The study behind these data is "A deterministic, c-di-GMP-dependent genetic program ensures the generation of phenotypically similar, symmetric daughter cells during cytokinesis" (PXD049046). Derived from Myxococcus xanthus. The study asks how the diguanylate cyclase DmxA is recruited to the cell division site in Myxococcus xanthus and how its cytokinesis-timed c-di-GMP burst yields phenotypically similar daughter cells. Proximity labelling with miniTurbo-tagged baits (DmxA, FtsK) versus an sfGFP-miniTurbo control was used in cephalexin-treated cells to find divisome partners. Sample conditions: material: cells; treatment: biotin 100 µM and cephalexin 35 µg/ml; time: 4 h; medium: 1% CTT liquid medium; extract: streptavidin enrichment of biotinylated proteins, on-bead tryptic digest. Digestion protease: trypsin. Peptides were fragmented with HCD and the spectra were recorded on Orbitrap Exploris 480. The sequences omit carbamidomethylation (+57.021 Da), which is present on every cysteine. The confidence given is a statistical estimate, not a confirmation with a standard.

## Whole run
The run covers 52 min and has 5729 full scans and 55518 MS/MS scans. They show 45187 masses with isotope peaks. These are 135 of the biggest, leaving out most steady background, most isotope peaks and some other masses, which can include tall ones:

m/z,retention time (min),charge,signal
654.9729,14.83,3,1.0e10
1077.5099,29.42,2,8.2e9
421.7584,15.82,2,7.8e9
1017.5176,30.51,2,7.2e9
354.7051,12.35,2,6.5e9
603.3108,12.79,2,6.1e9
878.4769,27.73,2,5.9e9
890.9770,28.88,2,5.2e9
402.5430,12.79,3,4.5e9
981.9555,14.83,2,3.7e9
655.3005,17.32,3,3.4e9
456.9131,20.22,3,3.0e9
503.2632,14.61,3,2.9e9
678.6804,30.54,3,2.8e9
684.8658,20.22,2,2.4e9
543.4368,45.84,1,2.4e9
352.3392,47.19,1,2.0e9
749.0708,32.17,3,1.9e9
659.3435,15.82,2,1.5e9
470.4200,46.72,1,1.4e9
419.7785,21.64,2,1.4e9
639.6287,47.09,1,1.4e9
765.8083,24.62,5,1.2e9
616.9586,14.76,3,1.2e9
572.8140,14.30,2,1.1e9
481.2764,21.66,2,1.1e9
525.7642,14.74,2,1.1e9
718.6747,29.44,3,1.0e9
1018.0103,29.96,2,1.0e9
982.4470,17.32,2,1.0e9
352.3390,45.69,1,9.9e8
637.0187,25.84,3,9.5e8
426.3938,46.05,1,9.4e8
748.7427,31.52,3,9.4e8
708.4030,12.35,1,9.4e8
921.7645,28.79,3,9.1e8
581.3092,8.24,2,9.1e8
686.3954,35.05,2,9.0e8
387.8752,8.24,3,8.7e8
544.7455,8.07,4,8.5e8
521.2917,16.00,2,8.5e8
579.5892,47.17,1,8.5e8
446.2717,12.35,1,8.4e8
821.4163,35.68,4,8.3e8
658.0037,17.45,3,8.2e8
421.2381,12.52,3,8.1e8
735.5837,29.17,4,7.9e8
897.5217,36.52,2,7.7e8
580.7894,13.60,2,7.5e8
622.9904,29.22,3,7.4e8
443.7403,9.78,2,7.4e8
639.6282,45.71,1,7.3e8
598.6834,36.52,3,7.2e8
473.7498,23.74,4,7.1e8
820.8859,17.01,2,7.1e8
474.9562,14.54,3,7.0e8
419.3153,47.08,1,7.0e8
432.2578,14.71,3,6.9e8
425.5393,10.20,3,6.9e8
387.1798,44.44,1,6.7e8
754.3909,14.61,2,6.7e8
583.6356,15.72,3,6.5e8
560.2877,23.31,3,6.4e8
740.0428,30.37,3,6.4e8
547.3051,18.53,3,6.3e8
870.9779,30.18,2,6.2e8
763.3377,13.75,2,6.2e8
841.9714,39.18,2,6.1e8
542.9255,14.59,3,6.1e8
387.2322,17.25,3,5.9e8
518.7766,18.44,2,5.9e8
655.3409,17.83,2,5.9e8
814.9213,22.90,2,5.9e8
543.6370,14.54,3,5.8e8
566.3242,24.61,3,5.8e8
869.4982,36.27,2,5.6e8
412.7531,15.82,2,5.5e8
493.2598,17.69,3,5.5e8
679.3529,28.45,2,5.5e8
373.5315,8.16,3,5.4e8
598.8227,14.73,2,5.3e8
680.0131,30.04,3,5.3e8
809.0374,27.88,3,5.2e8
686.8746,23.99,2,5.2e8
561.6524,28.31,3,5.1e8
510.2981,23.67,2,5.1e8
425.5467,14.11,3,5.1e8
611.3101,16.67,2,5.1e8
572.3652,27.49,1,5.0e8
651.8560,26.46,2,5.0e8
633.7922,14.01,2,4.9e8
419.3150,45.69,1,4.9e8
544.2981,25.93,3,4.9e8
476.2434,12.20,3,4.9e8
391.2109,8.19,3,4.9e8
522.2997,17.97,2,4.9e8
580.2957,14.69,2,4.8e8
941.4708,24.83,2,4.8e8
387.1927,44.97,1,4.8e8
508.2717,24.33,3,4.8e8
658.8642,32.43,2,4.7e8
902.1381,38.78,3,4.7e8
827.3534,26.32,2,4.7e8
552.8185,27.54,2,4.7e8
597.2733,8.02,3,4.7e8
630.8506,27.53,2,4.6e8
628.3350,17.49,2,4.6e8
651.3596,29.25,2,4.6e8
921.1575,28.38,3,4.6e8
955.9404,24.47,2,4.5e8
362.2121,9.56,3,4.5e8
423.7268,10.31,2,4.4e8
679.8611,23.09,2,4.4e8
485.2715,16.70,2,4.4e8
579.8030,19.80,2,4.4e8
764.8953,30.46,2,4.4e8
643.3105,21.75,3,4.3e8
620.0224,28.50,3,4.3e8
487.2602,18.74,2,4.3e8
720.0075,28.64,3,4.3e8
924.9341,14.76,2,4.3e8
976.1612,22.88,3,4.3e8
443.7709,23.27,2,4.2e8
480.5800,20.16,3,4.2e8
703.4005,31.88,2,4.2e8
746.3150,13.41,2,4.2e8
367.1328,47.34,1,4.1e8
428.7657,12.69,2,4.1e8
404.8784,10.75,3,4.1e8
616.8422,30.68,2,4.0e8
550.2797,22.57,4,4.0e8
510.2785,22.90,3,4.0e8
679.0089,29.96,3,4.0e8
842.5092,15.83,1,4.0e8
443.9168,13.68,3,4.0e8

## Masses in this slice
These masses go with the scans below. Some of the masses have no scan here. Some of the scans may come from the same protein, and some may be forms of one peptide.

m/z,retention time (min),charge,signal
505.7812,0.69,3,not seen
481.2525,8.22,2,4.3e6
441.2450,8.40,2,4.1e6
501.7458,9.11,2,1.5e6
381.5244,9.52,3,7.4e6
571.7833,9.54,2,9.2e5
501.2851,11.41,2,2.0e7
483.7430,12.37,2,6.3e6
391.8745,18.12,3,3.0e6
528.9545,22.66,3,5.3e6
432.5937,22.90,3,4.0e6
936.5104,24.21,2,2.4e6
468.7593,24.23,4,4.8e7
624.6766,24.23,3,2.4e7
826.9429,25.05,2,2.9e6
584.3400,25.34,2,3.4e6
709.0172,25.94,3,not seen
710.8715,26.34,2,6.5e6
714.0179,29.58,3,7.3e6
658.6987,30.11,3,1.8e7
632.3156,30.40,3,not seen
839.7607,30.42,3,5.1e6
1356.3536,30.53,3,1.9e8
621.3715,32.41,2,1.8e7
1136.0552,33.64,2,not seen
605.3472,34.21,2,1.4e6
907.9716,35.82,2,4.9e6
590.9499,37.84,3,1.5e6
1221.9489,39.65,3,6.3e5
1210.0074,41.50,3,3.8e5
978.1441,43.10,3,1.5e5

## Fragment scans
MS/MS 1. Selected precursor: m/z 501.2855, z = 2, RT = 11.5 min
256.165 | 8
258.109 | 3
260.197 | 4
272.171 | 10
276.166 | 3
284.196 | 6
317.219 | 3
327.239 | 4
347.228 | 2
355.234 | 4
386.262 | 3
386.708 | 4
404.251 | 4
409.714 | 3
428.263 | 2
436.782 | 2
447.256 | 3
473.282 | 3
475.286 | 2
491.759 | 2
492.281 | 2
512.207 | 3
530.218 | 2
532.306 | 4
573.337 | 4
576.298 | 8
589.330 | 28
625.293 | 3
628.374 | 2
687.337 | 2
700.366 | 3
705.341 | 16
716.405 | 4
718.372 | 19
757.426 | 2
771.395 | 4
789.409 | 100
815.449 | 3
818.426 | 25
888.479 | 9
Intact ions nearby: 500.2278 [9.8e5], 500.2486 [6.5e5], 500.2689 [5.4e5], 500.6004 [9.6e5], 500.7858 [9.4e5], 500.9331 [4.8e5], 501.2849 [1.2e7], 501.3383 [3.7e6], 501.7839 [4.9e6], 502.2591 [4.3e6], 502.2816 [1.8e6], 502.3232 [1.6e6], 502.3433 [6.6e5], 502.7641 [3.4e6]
Interpretation: LVAEGGAGSIK (firm)
Peak assignments: 258.109 (internal AEG), 260.197 (y2), 284.196 (b3), 347.228 (y3), 404.251 (y4), 475.286 (y5), 492.281 (parent-18(2+)), 532.306 (y6), 589.330 (y7), 700.366 (y8-18), 718.372 (y8), 771.395 (y9-18), 789.409 (y9), 888.479 (y10)

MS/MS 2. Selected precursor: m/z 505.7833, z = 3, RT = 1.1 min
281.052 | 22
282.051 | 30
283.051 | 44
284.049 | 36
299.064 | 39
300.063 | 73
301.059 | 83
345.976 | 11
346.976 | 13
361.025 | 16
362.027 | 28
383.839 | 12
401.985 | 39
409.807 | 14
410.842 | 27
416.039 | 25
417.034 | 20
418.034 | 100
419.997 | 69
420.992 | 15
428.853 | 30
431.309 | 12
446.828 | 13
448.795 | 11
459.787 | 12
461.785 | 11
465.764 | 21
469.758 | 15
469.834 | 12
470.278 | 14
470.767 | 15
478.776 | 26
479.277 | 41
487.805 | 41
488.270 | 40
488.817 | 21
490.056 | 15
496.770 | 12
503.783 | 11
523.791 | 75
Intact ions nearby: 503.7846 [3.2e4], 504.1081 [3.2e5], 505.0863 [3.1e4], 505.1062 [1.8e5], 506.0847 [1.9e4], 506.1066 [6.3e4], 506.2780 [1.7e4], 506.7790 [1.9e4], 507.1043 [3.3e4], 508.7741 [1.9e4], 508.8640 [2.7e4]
Interpretation: unknown

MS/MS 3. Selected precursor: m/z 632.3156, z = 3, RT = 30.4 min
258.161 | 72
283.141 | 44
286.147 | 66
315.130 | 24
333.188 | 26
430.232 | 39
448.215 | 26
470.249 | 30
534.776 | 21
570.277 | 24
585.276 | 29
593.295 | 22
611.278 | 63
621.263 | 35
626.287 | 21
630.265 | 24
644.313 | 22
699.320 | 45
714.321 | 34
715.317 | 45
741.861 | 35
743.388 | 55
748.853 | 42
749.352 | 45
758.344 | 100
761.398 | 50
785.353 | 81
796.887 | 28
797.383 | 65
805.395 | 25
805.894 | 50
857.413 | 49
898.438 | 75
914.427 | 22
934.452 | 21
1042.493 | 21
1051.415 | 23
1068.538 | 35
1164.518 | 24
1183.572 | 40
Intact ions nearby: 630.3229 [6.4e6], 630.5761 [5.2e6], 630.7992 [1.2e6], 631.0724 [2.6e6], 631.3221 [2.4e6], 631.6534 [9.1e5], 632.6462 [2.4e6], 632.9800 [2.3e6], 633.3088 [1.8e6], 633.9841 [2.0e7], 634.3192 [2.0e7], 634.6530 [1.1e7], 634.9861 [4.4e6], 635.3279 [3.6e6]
Interpretation: ADVIVFCGVHFMAETAK (good)
Peak assignments: 430.232 (y4-18), 699.320 (y12(2+)), 748.853 (y13(2+)), 749.352 (y13(2+) isotope), 796.887 (y14-17(2+)), 797.383 (y7), 805.395 (b7), 934.452 (y8)

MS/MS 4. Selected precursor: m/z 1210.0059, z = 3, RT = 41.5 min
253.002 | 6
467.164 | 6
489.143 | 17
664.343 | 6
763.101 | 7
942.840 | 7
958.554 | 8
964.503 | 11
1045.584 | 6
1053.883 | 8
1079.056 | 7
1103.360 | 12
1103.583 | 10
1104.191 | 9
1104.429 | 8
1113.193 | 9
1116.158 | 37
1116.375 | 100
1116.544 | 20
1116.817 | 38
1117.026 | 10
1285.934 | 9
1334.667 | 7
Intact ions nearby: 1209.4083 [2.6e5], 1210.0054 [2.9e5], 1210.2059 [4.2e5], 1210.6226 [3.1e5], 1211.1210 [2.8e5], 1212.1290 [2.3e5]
Interpretation: unassigned

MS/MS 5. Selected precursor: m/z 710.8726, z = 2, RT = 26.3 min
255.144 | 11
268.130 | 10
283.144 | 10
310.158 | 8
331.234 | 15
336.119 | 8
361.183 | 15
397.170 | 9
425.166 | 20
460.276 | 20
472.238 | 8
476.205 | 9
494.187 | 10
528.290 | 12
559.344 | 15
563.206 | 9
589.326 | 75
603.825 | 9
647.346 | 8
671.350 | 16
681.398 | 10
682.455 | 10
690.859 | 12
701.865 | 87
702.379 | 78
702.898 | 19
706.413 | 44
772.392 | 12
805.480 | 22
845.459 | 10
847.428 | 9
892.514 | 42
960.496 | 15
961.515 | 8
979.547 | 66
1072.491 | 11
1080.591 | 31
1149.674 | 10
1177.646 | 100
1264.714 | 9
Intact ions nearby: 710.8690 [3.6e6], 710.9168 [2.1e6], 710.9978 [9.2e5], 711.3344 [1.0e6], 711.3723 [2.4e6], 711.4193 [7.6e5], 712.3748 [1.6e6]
Interpretation: QDPTSSVFVELAK (firm)
Peak assignments: 331.234 (y3), 425.166 (b4-17), 460.276 (y4), 472.238 (internal PTSSV), 559.344 (y5), 589.326 (y11(2+)), 701.865 (parent-18(2+)), 706.413 (y6), 805.480 (y7), 892.514 (y8), 979.547 (y9), 1072.491 (b10-18), 1080.591 (y10), 1177.646 (y11)

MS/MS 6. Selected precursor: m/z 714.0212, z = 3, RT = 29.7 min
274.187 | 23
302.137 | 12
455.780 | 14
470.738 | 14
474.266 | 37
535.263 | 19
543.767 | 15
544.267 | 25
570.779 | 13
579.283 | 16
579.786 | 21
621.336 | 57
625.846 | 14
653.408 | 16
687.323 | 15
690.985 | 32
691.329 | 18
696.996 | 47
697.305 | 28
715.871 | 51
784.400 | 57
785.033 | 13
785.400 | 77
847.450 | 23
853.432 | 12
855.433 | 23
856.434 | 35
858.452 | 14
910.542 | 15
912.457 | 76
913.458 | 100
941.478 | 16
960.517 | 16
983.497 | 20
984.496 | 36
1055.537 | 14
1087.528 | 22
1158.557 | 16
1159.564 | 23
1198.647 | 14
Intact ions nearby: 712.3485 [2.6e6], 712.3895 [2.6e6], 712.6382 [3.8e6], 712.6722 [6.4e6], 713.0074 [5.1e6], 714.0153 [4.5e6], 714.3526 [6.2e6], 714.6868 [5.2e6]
Interpretation: YANLHGSITEAAGAYFAEVR (good)
Peak assignments: 274.187 (y2), 302.137 (internal TEA), 474.266 (y4), 543.767 (b10(2+)), 570.779 (b11-17(2+)), 579.283 (b11(2+)), 579.786 (b11(2+) isotope), 621.336 (y5), 784.400 (y6), 855.433 (y7), 856.434 (b8), 912.457 (y8), 983.497 (y9)

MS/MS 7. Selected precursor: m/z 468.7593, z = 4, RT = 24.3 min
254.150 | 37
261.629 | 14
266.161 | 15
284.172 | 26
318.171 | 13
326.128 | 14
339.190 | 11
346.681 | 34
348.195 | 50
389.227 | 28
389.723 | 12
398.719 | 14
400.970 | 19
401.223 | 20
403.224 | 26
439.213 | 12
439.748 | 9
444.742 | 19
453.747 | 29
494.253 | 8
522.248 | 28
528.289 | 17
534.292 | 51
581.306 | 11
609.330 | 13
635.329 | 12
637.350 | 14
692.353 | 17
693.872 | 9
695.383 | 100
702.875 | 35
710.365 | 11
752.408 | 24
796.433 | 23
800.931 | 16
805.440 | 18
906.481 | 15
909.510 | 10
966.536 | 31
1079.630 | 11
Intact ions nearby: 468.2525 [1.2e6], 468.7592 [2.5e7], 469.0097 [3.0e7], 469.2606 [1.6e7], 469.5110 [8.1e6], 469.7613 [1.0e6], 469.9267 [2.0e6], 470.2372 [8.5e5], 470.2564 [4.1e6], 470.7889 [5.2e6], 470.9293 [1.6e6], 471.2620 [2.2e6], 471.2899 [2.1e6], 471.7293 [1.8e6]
Interpretation: ASIPVMGHLGLTPQSVHK (firm)
Peak assignments: 254.150 (b3-18), 266.161 (y2-18), 284.172 (y2), 326.128 (internal MGH), 339.190 (y6-18(2+)), 348.195 (y6(2+)), 398.719 (y7(2+)), 400.970 (y15(4+)), 401.223 (y15(4+) isotope), 439.213 (internal MGHL), 444.742 (b9-18(2+)), 453.747 (b9(2+)), 522.248 (internal PVMGH), 534.292 (y15(3+)), 581.306 (b6-18), 635.329 (internal PVMGHL), 637.350 (y12(2+)), 693.872 (y13-18(2+)), 695.383 (y6), 702.875 (y13(2+)), 752.408 (y14(2+)), 796.433 (y7), 800.931 (y15(2+)), 906.481 (b9), 909.510 (y8), 966.536 (y9), 1079.630 (y10)

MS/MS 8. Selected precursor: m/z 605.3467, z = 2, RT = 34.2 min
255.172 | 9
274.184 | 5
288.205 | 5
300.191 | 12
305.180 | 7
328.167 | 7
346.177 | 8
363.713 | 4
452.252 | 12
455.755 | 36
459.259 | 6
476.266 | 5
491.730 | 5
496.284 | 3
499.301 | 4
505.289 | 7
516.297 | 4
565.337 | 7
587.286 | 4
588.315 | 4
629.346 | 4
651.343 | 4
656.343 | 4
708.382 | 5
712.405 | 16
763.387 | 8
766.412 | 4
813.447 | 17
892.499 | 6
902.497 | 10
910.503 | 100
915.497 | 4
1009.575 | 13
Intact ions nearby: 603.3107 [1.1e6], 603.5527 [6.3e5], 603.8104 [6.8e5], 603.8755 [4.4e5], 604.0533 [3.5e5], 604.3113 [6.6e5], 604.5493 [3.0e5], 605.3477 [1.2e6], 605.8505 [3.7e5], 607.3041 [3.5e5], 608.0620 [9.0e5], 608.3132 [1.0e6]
Interpretation: SLVPTFLFTGK (firm)
Peak assignments: 300.191 (b3), 305.180 (y3), 328.167 (internal PTF-18), 346.177 (internal PTF), 452.252 (y4), 455.755 (y8(2+)), 459.259 (internal PTFL), 496.284 (y9-18(2+)), 505.289 (y9(2+)), 565.337 (y5), 712.405 (y6), 813.447 (y7), 892.499 (y8-18), 910.503 (y8), 1009.575 (y9)

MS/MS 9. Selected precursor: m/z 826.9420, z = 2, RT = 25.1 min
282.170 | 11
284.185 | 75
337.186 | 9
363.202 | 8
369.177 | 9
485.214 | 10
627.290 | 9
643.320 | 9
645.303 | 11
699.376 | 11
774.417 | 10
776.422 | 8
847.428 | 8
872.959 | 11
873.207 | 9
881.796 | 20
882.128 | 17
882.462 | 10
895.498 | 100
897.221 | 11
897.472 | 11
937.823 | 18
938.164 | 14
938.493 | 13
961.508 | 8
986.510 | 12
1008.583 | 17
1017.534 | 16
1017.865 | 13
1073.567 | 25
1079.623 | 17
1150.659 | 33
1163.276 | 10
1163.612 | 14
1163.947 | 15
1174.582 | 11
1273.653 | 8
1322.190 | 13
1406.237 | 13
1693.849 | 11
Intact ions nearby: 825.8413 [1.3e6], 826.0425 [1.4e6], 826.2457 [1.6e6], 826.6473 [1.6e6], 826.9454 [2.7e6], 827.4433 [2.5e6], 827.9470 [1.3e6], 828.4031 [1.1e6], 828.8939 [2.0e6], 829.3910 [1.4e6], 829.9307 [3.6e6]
Interpretation: AACTVAAIPVPIEQGR (good)
Peak assignments: 485.214 (b5-18), 627.290 (b7-18), 645.303 (b7), 699.376 (y6), 895.498 (y8), 1008.583 (y9), 1079.623 (y10), 1150.659 (y11)

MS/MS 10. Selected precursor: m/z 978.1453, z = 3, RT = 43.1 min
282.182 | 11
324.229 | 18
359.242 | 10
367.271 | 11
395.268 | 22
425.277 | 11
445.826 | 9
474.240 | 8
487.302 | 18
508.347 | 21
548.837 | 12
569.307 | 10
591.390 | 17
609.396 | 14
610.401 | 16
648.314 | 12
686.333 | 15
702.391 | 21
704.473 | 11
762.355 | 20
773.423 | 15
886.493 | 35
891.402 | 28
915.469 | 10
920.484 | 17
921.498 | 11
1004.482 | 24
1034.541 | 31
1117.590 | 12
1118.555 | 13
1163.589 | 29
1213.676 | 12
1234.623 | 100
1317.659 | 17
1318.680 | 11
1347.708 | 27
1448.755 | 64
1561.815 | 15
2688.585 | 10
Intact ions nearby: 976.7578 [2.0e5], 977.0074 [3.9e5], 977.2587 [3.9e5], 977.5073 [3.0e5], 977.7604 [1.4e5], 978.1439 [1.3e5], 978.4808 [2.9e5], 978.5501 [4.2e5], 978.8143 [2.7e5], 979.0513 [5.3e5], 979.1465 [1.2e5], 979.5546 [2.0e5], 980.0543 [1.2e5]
Interpretation: IVCTLGPASQSQEMLEALLENGMDVAR (tentative)
Peak assignments: 474.240 (b4), 569.307 (b5-18), 648.314 (y6), 762.355 (y7), 891.402 (y8), 1004.482 (y9), 1317.659 (y12)
Likely co-fragmented peptide: IAPLITIAENFASQGAALR (2+), giving 282.182 (b3), 359.242 (y3), 395.268 (b4), 487.302 (y5), 508.347 (b5), 609.396 (b6), 702.391 (y7), 1034.541 (y10), 1163.589 (y11), 1234.623 (y12), 1347.708 (y13), 1448.755 (y14)

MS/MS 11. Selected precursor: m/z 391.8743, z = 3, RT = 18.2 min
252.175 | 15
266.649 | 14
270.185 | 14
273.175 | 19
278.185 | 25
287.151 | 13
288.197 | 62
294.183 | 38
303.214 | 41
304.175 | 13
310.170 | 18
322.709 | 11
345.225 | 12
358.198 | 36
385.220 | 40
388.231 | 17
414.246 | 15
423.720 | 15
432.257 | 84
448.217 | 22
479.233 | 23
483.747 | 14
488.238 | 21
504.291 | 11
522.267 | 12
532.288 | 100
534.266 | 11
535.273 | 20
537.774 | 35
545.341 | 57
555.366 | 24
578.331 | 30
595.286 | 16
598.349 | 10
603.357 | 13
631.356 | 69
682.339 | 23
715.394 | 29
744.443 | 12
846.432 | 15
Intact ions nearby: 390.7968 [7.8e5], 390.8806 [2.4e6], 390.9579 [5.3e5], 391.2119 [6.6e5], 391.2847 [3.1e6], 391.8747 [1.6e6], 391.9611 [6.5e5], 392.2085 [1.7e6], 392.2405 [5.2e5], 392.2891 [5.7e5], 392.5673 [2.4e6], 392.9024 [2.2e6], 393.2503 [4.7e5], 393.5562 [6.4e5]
Interpretation: VVEMHGNLFK (firm)
Peak assignments: 294.183 (y2), 358.198 (y6(2+)), 423.720 (y7(2+)), 479.233 (y8-18(2+)), 488.238 (y8(2+)), 504.291 (y4-17), 537.774 (y9(2+)), 578.331 (y5), 715.394 (y6), 846.432 (y7)
Likely co-fragmented peptide: FRVEVLEKR (3+), giving 303.214 (y2), 304.175 (b2), 432.257 (y3), 532.288 (b4), 545.341 (y4), 631.356 (b5), 744.443 (b6)

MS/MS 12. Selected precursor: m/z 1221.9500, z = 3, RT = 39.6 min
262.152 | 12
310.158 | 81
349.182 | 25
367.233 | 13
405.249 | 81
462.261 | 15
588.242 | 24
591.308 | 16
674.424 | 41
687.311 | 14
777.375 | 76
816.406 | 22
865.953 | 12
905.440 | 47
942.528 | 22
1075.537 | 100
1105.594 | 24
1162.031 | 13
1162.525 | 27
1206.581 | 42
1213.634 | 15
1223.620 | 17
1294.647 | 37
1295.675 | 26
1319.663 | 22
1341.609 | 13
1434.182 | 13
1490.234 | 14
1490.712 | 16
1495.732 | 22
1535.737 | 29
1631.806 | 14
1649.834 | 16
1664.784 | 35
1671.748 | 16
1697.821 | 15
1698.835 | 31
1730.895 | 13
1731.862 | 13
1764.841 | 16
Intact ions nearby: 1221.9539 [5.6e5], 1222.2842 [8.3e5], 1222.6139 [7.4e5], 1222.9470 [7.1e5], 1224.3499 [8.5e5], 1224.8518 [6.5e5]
Interpretation: AVVPPPLPPETLYDGK[Biotin]VETDLMGLQGEELSSR (speculative)
Peak assignments: 262.152 (y2), 349.182 (y3), 367.233 (b4), 405.249 (internal PPPL), 462.261 (y4), 591.308 (y5), 674.424 (b7), 777.375 (y7), 905.440 (y8), 1075.537 (y10), 1206.581 (y11), 1319.663 (y12), 1535.737 (y14), 1649.834 (b29-17(2+)), 1664.784 (y15), 1697.821 (y29(2+))

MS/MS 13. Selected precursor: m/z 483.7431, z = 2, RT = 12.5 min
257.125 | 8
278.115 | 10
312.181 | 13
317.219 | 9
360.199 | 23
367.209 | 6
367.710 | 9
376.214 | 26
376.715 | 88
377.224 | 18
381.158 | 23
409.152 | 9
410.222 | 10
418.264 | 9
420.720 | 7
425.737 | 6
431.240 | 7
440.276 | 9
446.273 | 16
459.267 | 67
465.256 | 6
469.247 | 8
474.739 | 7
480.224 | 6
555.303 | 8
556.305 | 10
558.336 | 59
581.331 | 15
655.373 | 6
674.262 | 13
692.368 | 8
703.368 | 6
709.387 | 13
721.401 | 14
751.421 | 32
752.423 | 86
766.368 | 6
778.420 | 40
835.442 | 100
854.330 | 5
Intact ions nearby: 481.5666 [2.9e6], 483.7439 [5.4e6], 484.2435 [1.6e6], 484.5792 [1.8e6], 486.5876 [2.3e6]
Interpretation: MGGYVVQGR (firm)
Peak assignments: 278.115 (internal GGY), 360.199 (y3), 381.158 (a4), 409.152 (b4), 459.267 (y4), 474.739 (parent-18(2+)), 558.336 (y5), 721.401 (y6), 778.420 (y7), 835.442 (y8)
Likely co-fragmented peptide: AGQQYTLGK (2+), giving 257.125 (b3), 317.219 (y3), 418.264 (y4), 581.331 (y5), 709.387 (y6)

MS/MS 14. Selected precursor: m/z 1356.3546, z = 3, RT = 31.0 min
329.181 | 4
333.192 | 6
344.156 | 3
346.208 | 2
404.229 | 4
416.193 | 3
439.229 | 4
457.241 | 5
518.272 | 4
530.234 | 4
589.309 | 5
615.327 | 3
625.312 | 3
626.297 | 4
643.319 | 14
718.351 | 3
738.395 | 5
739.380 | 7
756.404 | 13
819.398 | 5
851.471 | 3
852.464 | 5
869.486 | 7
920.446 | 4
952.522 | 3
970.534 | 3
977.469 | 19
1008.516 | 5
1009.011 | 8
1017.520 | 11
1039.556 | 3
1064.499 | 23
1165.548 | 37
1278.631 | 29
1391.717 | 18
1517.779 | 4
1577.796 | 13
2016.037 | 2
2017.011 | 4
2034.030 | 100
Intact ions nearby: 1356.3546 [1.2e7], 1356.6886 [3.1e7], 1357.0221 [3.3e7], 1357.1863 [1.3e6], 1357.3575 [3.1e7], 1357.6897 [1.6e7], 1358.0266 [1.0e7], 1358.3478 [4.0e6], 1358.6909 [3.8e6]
Interpretation: unknown

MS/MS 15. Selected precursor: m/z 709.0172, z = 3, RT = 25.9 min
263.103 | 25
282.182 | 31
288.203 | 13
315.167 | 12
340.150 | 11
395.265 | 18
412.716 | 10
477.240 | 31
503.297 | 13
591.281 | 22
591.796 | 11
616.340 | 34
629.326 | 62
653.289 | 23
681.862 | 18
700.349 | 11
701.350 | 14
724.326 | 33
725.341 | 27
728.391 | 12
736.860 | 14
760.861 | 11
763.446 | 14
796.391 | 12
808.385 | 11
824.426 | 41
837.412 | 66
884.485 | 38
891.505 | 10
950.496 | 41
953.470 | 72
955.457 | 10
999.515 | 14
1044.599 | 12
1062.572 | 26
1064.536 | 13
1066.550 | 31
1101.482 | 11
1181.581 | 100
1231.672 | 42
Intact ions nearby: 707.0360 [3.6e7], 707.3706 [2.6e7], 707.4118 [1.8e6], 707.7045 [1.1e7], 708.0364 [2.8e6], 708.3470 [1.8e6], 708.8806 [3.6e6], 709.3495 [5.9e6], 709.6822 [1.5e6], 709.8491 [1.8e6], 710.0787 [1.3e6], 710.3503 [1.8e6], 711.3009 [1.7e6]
Interpretation: APVYVYDFAQNEVPGQEAK (tentative)
Peak assignments: 315.167 (y6(2+)), 477.240 (y9-18(2+)), 629.326 (y6), 728.391 (y7), 808.385 (b7), 953.470 (y9-18), 955.457 (b8)

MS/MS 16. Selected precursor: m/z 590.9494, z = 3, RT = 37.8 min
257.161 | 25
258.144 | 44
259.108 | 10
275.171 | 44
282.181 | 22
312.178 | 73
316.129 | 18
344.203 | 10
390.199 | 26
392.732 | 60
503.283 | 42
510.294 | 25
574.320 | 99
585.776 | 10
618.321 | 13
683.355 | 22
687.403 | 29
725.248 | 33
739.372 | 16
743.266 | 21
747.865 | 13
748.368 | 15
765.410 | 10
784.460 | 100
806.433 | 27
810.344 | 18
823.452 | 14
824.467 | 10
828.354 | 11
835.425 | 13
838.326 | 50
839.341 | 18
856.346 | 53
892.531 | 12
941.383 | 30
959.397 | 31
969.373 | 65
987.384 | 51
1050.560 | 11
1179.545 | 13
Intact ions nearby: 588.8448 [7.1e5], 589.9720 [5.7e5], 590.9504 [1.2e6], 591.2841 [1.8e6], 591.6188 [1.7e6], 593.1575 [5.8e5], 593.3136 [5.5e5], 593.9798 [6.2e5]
Interpretation: unknown

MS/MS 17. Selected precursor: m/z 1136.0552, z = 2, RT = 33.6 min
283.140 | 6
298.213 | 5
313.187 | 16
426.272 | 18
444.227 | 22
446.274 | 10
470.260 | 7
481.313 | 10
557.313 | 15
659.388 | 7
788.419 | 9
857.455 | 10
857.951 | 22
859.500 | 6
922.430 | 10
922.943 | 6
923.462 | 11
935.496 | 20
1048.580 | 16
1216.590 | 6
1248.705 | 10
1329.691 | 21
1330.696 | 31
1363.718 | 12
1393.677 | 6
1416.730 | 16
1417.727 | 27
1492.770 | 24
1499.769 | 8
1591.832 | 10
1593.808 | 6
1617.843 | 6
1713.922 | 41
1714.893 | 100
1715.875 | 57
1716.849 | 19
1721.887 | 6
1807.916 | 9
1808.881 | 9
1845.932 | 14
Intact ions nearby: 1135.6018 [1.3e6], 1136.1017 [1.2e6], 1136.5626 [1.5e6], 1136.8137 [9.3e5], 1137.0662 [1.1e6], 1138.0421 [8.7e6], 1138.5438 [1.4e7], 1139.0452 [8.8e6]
Interpretation: VNSYSEVEDSLLFENVTIGR (firm)
Peak assignments: 283.140 (b3-18), 446.274 (y4), 659.388 (y6), 788.419 (y7), 935.496 (y8), 1048.580 (y9), 1248.705 (y11), 1363.718 (y12), 1492.770 (y13), 1591.832 (y14), 1807.916 (y16)

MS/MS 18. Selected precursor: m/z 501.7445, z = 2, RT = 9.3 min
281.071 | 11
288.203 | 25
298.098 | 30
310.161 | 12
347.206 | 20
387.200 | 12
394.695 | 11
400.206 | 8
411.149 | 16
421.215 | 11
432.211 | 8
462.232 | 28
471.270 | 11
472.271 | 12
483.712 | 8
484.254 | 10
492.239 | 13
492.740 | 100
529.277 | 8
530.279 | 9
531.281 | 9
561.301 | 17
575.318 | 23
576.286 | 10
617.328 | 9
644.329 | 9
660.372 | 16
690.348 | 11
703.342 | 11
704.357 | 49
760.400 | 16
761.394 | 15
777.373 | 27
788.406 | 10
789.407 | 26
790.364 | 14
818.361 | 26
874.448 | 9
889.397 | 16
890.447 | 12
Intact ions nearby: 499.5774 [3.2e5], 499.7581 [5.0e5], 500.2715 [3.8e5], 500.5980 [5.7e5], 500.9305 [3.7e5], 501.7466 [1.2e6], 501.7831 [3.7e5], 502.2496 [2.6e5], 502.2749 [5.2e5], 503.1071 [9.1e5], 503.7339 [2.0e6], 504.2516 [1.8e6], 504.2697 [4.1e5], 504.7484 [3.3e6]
Interpretation: QPSDLDTAR (firm)
Peak assignments: 347.206 (y3), 411.149 (b4-17), 462.232 (y4), 492.740 (parent-18(2+)), 575.318 (y5), 690.348 (y6), 777.373 (y7), 874.448 (y8)

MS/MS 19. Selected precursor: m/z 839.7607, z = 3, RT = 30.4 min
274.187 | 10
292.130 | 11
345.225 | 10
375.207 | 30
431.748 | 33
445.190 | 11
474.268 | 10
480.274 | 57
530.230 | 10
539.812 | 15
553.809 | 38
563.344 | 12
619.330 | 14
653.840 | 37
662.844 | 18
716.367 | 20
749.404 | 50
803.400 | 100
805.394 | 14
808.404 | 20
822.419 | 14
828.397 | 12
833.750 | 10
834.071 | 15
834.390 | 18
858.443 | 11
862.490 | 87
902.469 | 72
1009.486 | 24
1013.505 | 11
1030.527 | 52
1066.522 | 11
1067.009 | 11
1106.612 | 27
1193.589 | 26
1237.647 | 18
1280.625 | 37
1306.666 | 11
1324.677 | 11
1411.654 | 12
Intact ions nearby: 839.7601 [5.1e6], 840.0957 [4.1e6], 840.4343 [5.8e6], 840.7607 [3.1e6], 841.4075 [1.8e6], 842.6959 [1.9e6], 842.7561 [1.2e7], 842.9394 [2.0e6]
Interpretation: RAHVVADLPFMSYQVSNQEAVR (firm)
Peak assignments: 274.187 (y2), 292.130 (internal YQ), 345.225 (y3), 375.207 (b7(2+)), 431.748 (b8(2+)), 474.268 (y4), 480.274 (b9(2+)), 553.809 (b10(2+)), 563.344 (b5), 619.330 (b11(2+)), 653.840 (b12-18(2+)), 662.844 (b12(2+)), 716.367 (y6), 749.404 (b7), 803.400 (y7), 808.404 (b14(2+)), 828.397 (y14(2+)), 833.750 (parent-18(3+)), 862.490 (b8), 902.469 (y8), 1013.505 (y9-17), 1030.527 (y9), 1106.612 (b10), 1193.589 (y10), 1237.647 (b11), 1280.625 (y11), 1306.666 (b12-18), 1324.677 (b12), 1411.654 (y12)

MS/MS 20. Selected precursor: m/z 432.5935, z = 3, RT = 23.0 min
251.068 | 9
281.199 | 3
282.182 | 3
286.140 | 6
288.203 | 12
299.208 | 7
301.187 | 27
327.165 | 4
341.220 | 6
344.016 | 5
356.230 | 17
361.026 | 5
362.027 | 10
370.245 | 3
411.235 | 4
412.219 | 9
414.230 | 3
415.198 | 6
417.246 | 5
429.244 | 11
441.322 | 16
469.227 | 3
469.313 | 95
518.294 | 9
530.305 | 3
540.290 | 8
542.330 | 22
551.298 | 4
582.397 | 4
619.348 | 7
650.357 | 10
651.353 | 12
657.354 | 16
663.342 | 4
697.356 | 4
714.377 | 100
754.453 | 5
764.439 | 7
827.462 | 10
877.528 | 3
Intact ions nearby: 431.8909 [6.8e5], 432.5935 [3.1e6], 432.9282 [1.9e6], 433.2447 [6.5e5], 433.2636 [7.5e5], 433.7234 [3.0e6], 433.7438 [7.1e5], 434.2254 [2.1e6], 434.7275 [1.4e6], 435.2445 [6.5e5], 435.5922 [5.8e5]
Interpretation: KAVGILGDLQGPK (firm)
Peak assignments: 281.199 (b3-18), 282.182 (b3-17), 286.140 (internal LGD), 299.208 (b3), 301.187 (y3), 341.220 (internal AVGI), 356.230 (b4), 411.235 (y4-18), 412.219 (y4-17), 414.230 (y8(2+)), 429.244 (y4), 469.313 (b5), 518.294 (b11-17(2+)), 542.330 (y5), 582.397 (b6), 657.354 (y6), 697.356 (y7-17), 714.377 (y7), 754.453 (b8), 827.462 (y8)

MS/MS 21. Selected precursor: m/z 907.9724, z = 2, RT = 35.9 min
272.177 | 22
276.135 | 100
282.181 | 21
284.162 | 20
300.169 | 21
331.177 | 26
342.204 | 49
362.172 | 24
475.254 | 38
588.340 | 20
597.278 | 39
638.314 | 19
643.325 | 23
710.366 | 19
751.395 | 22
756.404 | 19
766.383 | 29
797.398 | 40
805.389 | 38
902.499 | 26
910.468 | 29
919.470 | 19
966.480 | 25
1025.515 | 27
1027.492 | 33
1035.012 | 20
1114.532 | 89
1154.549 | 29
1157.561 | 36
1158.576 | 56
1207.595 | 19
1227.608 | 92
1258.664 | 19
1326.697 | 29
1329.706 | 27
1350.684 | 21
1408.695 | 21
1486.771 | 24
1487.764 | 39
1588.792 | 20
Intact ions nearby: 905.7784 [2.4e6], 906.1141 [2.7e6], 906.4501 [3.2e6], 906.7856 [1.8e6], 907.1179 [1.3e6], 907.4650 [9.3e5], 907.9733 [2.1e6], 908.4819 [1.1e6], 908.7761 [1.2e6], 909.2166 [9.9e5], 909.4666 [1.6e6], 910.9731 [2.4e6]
Interpretation: IIDFVLSNFANSGVYR (firm)
Peak assignments: 342.204 (b3), 362.172 (internal DFV), 475.254 (internal IDFV), 588.340 (b5), 766.383 (y7), 902.499 (b8), 1027.492 (y9), 1114.532 (y10), 1227.608 (y11), 1326.697 (y12), 1588.792 (y14)

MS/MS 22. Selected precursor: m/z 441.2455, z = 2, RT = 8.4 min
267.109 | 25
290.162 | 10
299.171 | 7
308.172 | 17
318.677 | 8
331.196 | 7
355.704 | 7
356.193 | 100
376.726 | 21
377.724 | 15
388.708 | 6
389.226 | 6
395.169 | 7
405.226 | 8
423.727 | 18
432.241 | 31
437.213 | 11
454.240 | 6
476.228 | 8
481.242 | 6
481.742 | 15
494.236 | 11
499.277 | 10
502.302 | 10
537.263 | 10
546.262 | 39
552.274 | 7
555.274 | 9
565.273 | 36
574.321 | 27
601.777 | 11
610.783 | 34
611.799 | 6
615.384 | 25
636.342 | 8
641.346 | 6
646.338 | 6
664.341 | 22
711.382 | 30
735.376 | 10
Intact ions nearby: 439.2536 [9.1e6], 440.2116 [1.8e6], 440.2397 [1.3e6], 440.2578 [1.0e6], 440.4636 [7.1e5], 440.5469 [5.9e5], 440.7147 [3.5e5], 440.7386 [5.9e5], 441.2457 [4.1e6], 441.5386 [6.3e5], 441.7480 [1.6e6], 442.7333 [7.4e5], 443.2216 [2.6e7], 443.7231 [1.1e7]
Interpretation: EHLNAVAK (firm)
Peak assignments: 267.109 (b2), 299.171 (internal LNA), 356.193 (internal NAVA), 376.726 (y7(2+)), 432.241 (parent-18(2+)), 476.228 (b4-18), 494.236 (b4), 502.302 (y5), 565.273 (b5), 615.384 (y6), 636.342 (a6), 646.338 (b6-18), 664.341 (b6), 735.376 (b7)

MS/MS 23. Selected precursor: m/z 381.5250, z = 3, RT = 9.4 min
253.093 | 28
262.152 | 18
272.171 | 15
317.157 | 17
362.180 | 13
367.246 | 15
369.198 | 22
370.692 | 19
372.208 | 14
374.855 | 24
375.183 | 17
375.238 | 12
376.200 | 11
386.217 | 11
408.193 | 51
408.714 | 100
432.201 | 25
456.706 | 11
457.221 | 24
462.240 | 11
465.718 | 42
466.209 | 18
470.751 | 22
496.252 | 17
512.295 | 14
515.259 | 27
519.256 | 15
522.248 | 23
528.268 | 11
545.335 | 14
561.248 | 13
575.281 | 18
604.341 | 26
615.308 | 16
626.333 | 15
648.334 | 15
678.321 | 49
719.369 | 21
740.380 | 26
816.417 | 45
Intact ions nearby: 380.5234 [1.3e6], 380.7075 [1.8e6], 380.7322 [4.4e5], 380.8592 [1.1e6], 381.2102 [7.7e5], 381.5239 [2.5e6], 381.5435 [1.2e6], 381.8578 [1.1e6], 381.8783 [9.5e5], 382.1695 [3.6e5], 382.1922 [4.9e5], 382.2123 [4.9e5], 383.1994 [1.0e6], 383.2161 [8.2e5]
Interpretation: SDSLNNHLSR (good)
Peak assignments: 262.152 (y2), 362.180 (y6-17(2+)), 370.692 (y6(2+)), 375.238 (y3), 432.201 (b8-18(2+)), 462.240 (y8-17(2+)), 470.751 (y8(2+)), 512.295 (y4), 519.256 (y9-18(2+)), 528.268 (y9(2+)), 626.333 (y5), 740.380 (y6)

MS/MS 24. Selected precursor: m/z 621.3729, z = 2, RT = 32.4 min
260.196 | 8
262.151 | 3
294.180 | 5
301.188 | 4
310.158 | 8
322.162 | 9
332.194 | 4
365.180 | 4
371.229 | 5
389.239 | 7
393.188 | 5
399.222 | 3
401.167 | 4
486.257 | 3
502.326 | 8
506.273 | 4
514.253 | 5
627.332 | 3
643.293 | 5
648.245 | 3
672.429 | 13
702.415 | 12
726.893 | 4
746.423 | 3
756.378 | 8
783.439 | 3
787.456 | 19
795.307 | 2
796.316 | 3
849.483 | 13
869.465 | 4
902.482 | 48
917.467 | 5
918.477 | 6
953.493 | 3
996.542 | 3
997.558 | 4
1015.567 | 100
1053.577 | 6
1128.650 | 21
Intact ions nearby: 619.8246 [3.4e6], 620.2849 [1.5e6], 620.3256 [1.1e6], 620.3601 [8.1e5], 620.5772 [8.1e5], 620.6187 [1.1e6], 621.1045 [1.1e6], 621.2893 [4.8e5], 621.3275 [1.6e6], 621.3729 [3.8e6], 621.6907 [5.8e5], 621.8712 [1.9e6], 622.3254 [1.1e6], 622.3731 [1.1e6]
Interpretation: ILLDDGLLELK (firm)
Peak assignments: 260.196 (y2), 371.229 (y3-18), 389.239 (y3), 399.222 (internal DGLL), 401.167 (internal LDDG), 502.326 (y4), 627.332 (b6), 672.429 (y6), 787.456 (y7), 902.482 (y8), 997.558 (y9-18), 1015.567 (y9), 1128.650 (y10)
Likely co-fragmented peptide: TSGFFGSLLGAGK (2+), giving 332.194 (y4), 702.415 (y8), 849.483 (y9), 1053.577 (y11)

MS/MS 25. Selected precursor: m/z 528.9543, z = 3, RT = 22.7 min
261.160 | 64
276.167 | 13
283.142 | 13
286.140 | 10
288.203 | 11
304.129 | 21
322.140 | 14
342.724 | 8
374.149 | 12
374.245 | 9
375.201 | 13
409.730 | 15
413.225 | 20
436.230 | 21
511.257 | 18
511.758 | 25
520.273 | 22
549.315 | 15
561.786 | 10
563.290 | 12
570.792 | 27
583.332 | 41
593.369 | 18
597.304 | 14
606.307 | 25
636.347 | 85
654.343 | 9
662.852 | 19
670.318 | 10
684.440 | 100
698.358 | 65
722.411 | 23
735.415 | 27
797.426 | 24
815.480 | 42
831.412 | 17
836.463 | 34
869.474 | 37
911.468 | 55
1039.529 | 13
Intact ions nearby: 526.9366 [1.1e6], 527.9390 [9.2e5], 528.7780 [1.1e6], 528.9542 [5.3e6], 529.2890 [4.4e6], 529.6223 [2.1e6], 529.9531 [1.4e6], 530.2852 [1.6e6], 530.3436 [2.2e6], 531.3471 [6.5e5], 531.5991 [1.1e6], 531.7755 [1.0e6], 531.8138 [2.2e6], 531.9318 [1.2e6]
Interpretation: FLLATQNVDGLHTR (firm)
Peak assignments: 261.160 (b2), 276.167 (y2), 286.140 (internal DGL), 374.245 (b3), 413.225 (y3), 511.758 (y9-17(2+)), 520.273 (y9(2+)), 561.786 (y10-18(2+)), 570.792 (y10(2+)), 583.332 (y5), 597.304 (y11-18(2+)), 606.307 (y11(2+)), 654.343 (y12-17(2+)), 662.852 (y12(2+)), 698.358 (y6), 797.426 (y7), 911.468 (y8), 1039.529 (y9)

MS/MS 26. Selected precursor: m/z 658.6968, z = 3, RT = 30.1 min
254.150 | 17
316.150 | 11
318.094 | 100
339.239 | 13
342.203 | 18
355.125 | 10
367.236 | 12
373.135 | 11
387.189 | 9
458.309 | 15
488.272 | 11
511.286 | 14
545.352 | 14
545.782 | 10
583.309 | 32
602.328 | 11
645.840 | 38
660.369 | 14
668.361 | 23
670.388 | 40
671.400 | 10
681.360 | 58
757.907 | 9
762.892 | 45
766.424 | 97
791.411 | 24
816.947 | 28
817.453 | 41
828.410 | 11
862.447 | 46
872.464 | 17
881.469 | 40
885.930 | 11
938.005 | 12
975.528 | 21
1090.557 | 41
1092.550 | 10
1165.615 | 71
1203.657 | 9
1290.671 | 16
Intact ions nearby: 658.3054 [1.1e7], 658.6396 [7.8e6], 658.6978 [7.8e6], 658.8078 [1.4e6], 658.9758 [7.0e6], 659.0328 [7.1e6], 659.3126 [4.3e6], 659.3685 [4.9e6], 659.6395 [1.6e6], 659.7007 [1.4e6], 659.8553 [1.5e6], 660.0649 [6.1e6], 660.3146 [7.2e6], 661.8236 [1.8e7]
Interpretation: VLETPVGLPNHFPDVIAR (firm)
Peak assignments: 254.150 (internal PVG), 342.203 (b3), 367.236 (internal PVGL), 458.309 (y4), 583.309 (y10(2+)), 668.361 (y12(2+)), 670.388 (y6), 757.907 (y14-17(2+)), 766.424 (y14(2+)), 816.947 (y15(2+)), 817.453 (y7), 872.464 (y16-18(2+)), 881.469 (y16(2+)), 938.005 (y17(2+)), 1165.615 (y10)
Likely co-fragmented peptide: SDDMYASIDLAMDKIER (3+), giving 318.094 (b3), 660.369 (y5), 791.411 (y6), 862.447 (y7), 975.528 (y8), 1090.557 (y9), 1290.671 (y11)

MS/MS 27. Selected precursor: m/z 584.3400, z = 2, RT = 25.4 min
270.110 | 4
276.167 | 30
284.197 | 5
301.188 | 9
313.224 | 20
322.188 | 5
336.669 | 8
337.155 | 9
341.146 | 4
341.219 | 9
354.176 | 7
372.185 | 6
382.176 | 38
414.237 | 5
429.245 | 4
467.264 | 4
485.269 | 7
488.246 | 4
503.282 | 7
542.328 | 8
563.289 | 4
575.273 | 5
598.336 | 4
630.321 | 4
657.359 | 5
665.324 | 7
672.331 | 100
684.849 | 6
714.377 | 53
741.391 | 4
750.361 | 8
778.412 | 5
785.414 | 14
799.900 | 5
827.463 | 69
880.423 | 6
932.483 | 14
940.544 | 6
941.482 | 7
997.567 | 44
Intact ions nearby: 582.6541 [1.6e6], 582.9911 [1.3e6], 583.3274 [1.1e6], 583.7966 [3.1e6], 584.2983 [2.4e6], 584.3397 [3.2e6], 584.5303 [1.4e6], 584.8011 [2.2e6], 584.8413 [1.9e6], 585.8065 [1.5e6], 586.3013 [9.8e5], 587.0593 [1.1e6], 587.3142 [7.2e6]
Relative to scan 20, this peptide measures about 128.09 Da lighter. The peaks in common include scan 20's y3, y4, y5, y6, y7, y8 and y8(2+). Moved by the same mass: that scan's b5 to 341.219 (b4 here).
Interpretation: AVGILGDLQGPK (firm)
Peak assignments: 284.197 (internal GIL), 301.188 (y3), 313.224 (a4), 341.219 (b4), 414.237 (y8(2+)), 429.245 (y4), 542.328 (y5), 657.359 (y6), 714.377 (y7), 827.463 (y8), 940.544 (y9), 997.567 (y10)
Likely co-fragmented peptide: SFFLPSPDTR (2+), giving 276.167 (y2), 382.176 (b3), 488.246 (y4), 672.331 (y6), 785.414 (y7), 932.483 (y8)

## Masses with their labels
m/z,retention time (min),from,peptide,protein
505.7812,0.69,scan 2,unlabelled,-
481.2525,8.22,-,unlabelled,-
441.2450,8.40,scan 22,EHLNAVAK,Cyclic nucleotide-binding protein (A0AAE6FYN7)
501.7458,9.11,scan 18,QPSDLDTAR,pyk
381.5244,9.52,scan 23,SDSLNNHLSR,glgC
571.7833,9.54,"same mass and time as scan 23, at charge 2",SDSLNNHLSR,glgC
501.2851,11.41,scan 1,LVAEGGAGSIK,panB
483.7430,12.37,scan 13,MGGYVVQGR,panB
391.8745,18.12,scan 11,VVEMHGNLFK,cobB
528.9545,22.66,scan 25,FLLATQNVDGLHTR,cobB
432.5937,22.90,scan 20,KAVGILGDLQGPK,pyk
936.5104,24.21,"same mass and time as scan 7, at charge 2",ASIPVMGHLGLTPQSVHK,panB
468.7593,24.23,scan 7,ASIPVMGHLGLTPQSVHK,panB
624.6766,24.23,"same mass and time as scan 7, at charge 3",ASIPVMGHLGLTPQSVHK,panB
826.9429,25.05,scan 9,AACTVAAIPVPIEQGR,glgC
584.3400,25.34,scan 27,AVGILGDLQGPK,pyk
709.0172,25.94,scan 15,APVYVYDFAQNEVPGQEAK (uncertain),"glgC, if the peptide is right"
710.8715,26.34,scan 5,QDPTSSVFVELAK,Tetratricopeptide repeat protein (A0A7Y4INN8)
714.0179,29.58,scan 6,YANLHGSITEAAGAYFAEVR,panB
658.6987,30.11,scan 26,VLETPVGLPNHFPDVIAR,pyk
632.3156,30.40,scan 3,ADVIVFCGVHFMAETAK,nadA
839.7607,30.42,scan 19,RAHVVADLPFMSYQVSNQEAVR,panB
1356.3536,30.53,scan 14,unlabelled,-
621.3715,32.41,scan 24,ILLDDGLLELK,pyk
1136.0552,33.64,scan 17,VNSYSEVEDSLLFENVTIGR,glgC
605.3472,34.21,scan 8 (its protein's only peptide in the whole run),SLVPTFLFTGK,NAD+ kinase (A0AAE6KVQ2) (rests on one peptide)
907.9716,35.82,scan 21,IIDFVLSNFANSGVYR,glgC
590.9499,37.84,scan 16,unlabelled,-
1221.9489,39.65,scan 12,AVVPPPLPPETLYDGK[Biotin]VETDLMGLQGEELSSR (only a guess),"Cyclic nucleotide-binding protein (A0AAE6FYN7), if the peptide is right"
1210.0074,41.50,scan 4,unlabelled,-
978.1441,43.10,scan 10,IVCTLGPASQSQEMLEALLENGMDVAR (uncertain),"pyk, if the peptide is right"

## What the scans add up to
- Scans 1, 6, 7, 13 and 19: 5 peptides of 3-methyl-2-oxobutanoate hydroxymethyltransferase (panB, Q1DAN9). These scans cover residues 79-100, 105-115, 132-158 and 236-255 of its 305 residues.
- Scans 9, 17, 21 and 23: 4 peptides of Glucose-1-phosphate adenylyltransferase (glgC, Q1DC47). These scans cover residues 37-52, 61-70, 143-158 and 341-360 of its 409 residues. Scan 15 may belong here too.
- Scans 11 and 25: 2 peptides of NAD-dependent protein deacylase (cobB, A0AAE6G020). These scans cover residues 91-104 and 110-119 of its 245 residues.
- Scans 18, 20, 24, 26 and 27: 5 peptides of Pyruvate kinase (pyk, A0A7Y4IE55). These scans cover residues 59-71, 122-132, 196-204 and 347-364 of its 477 residues. Scan 10 may belong here too.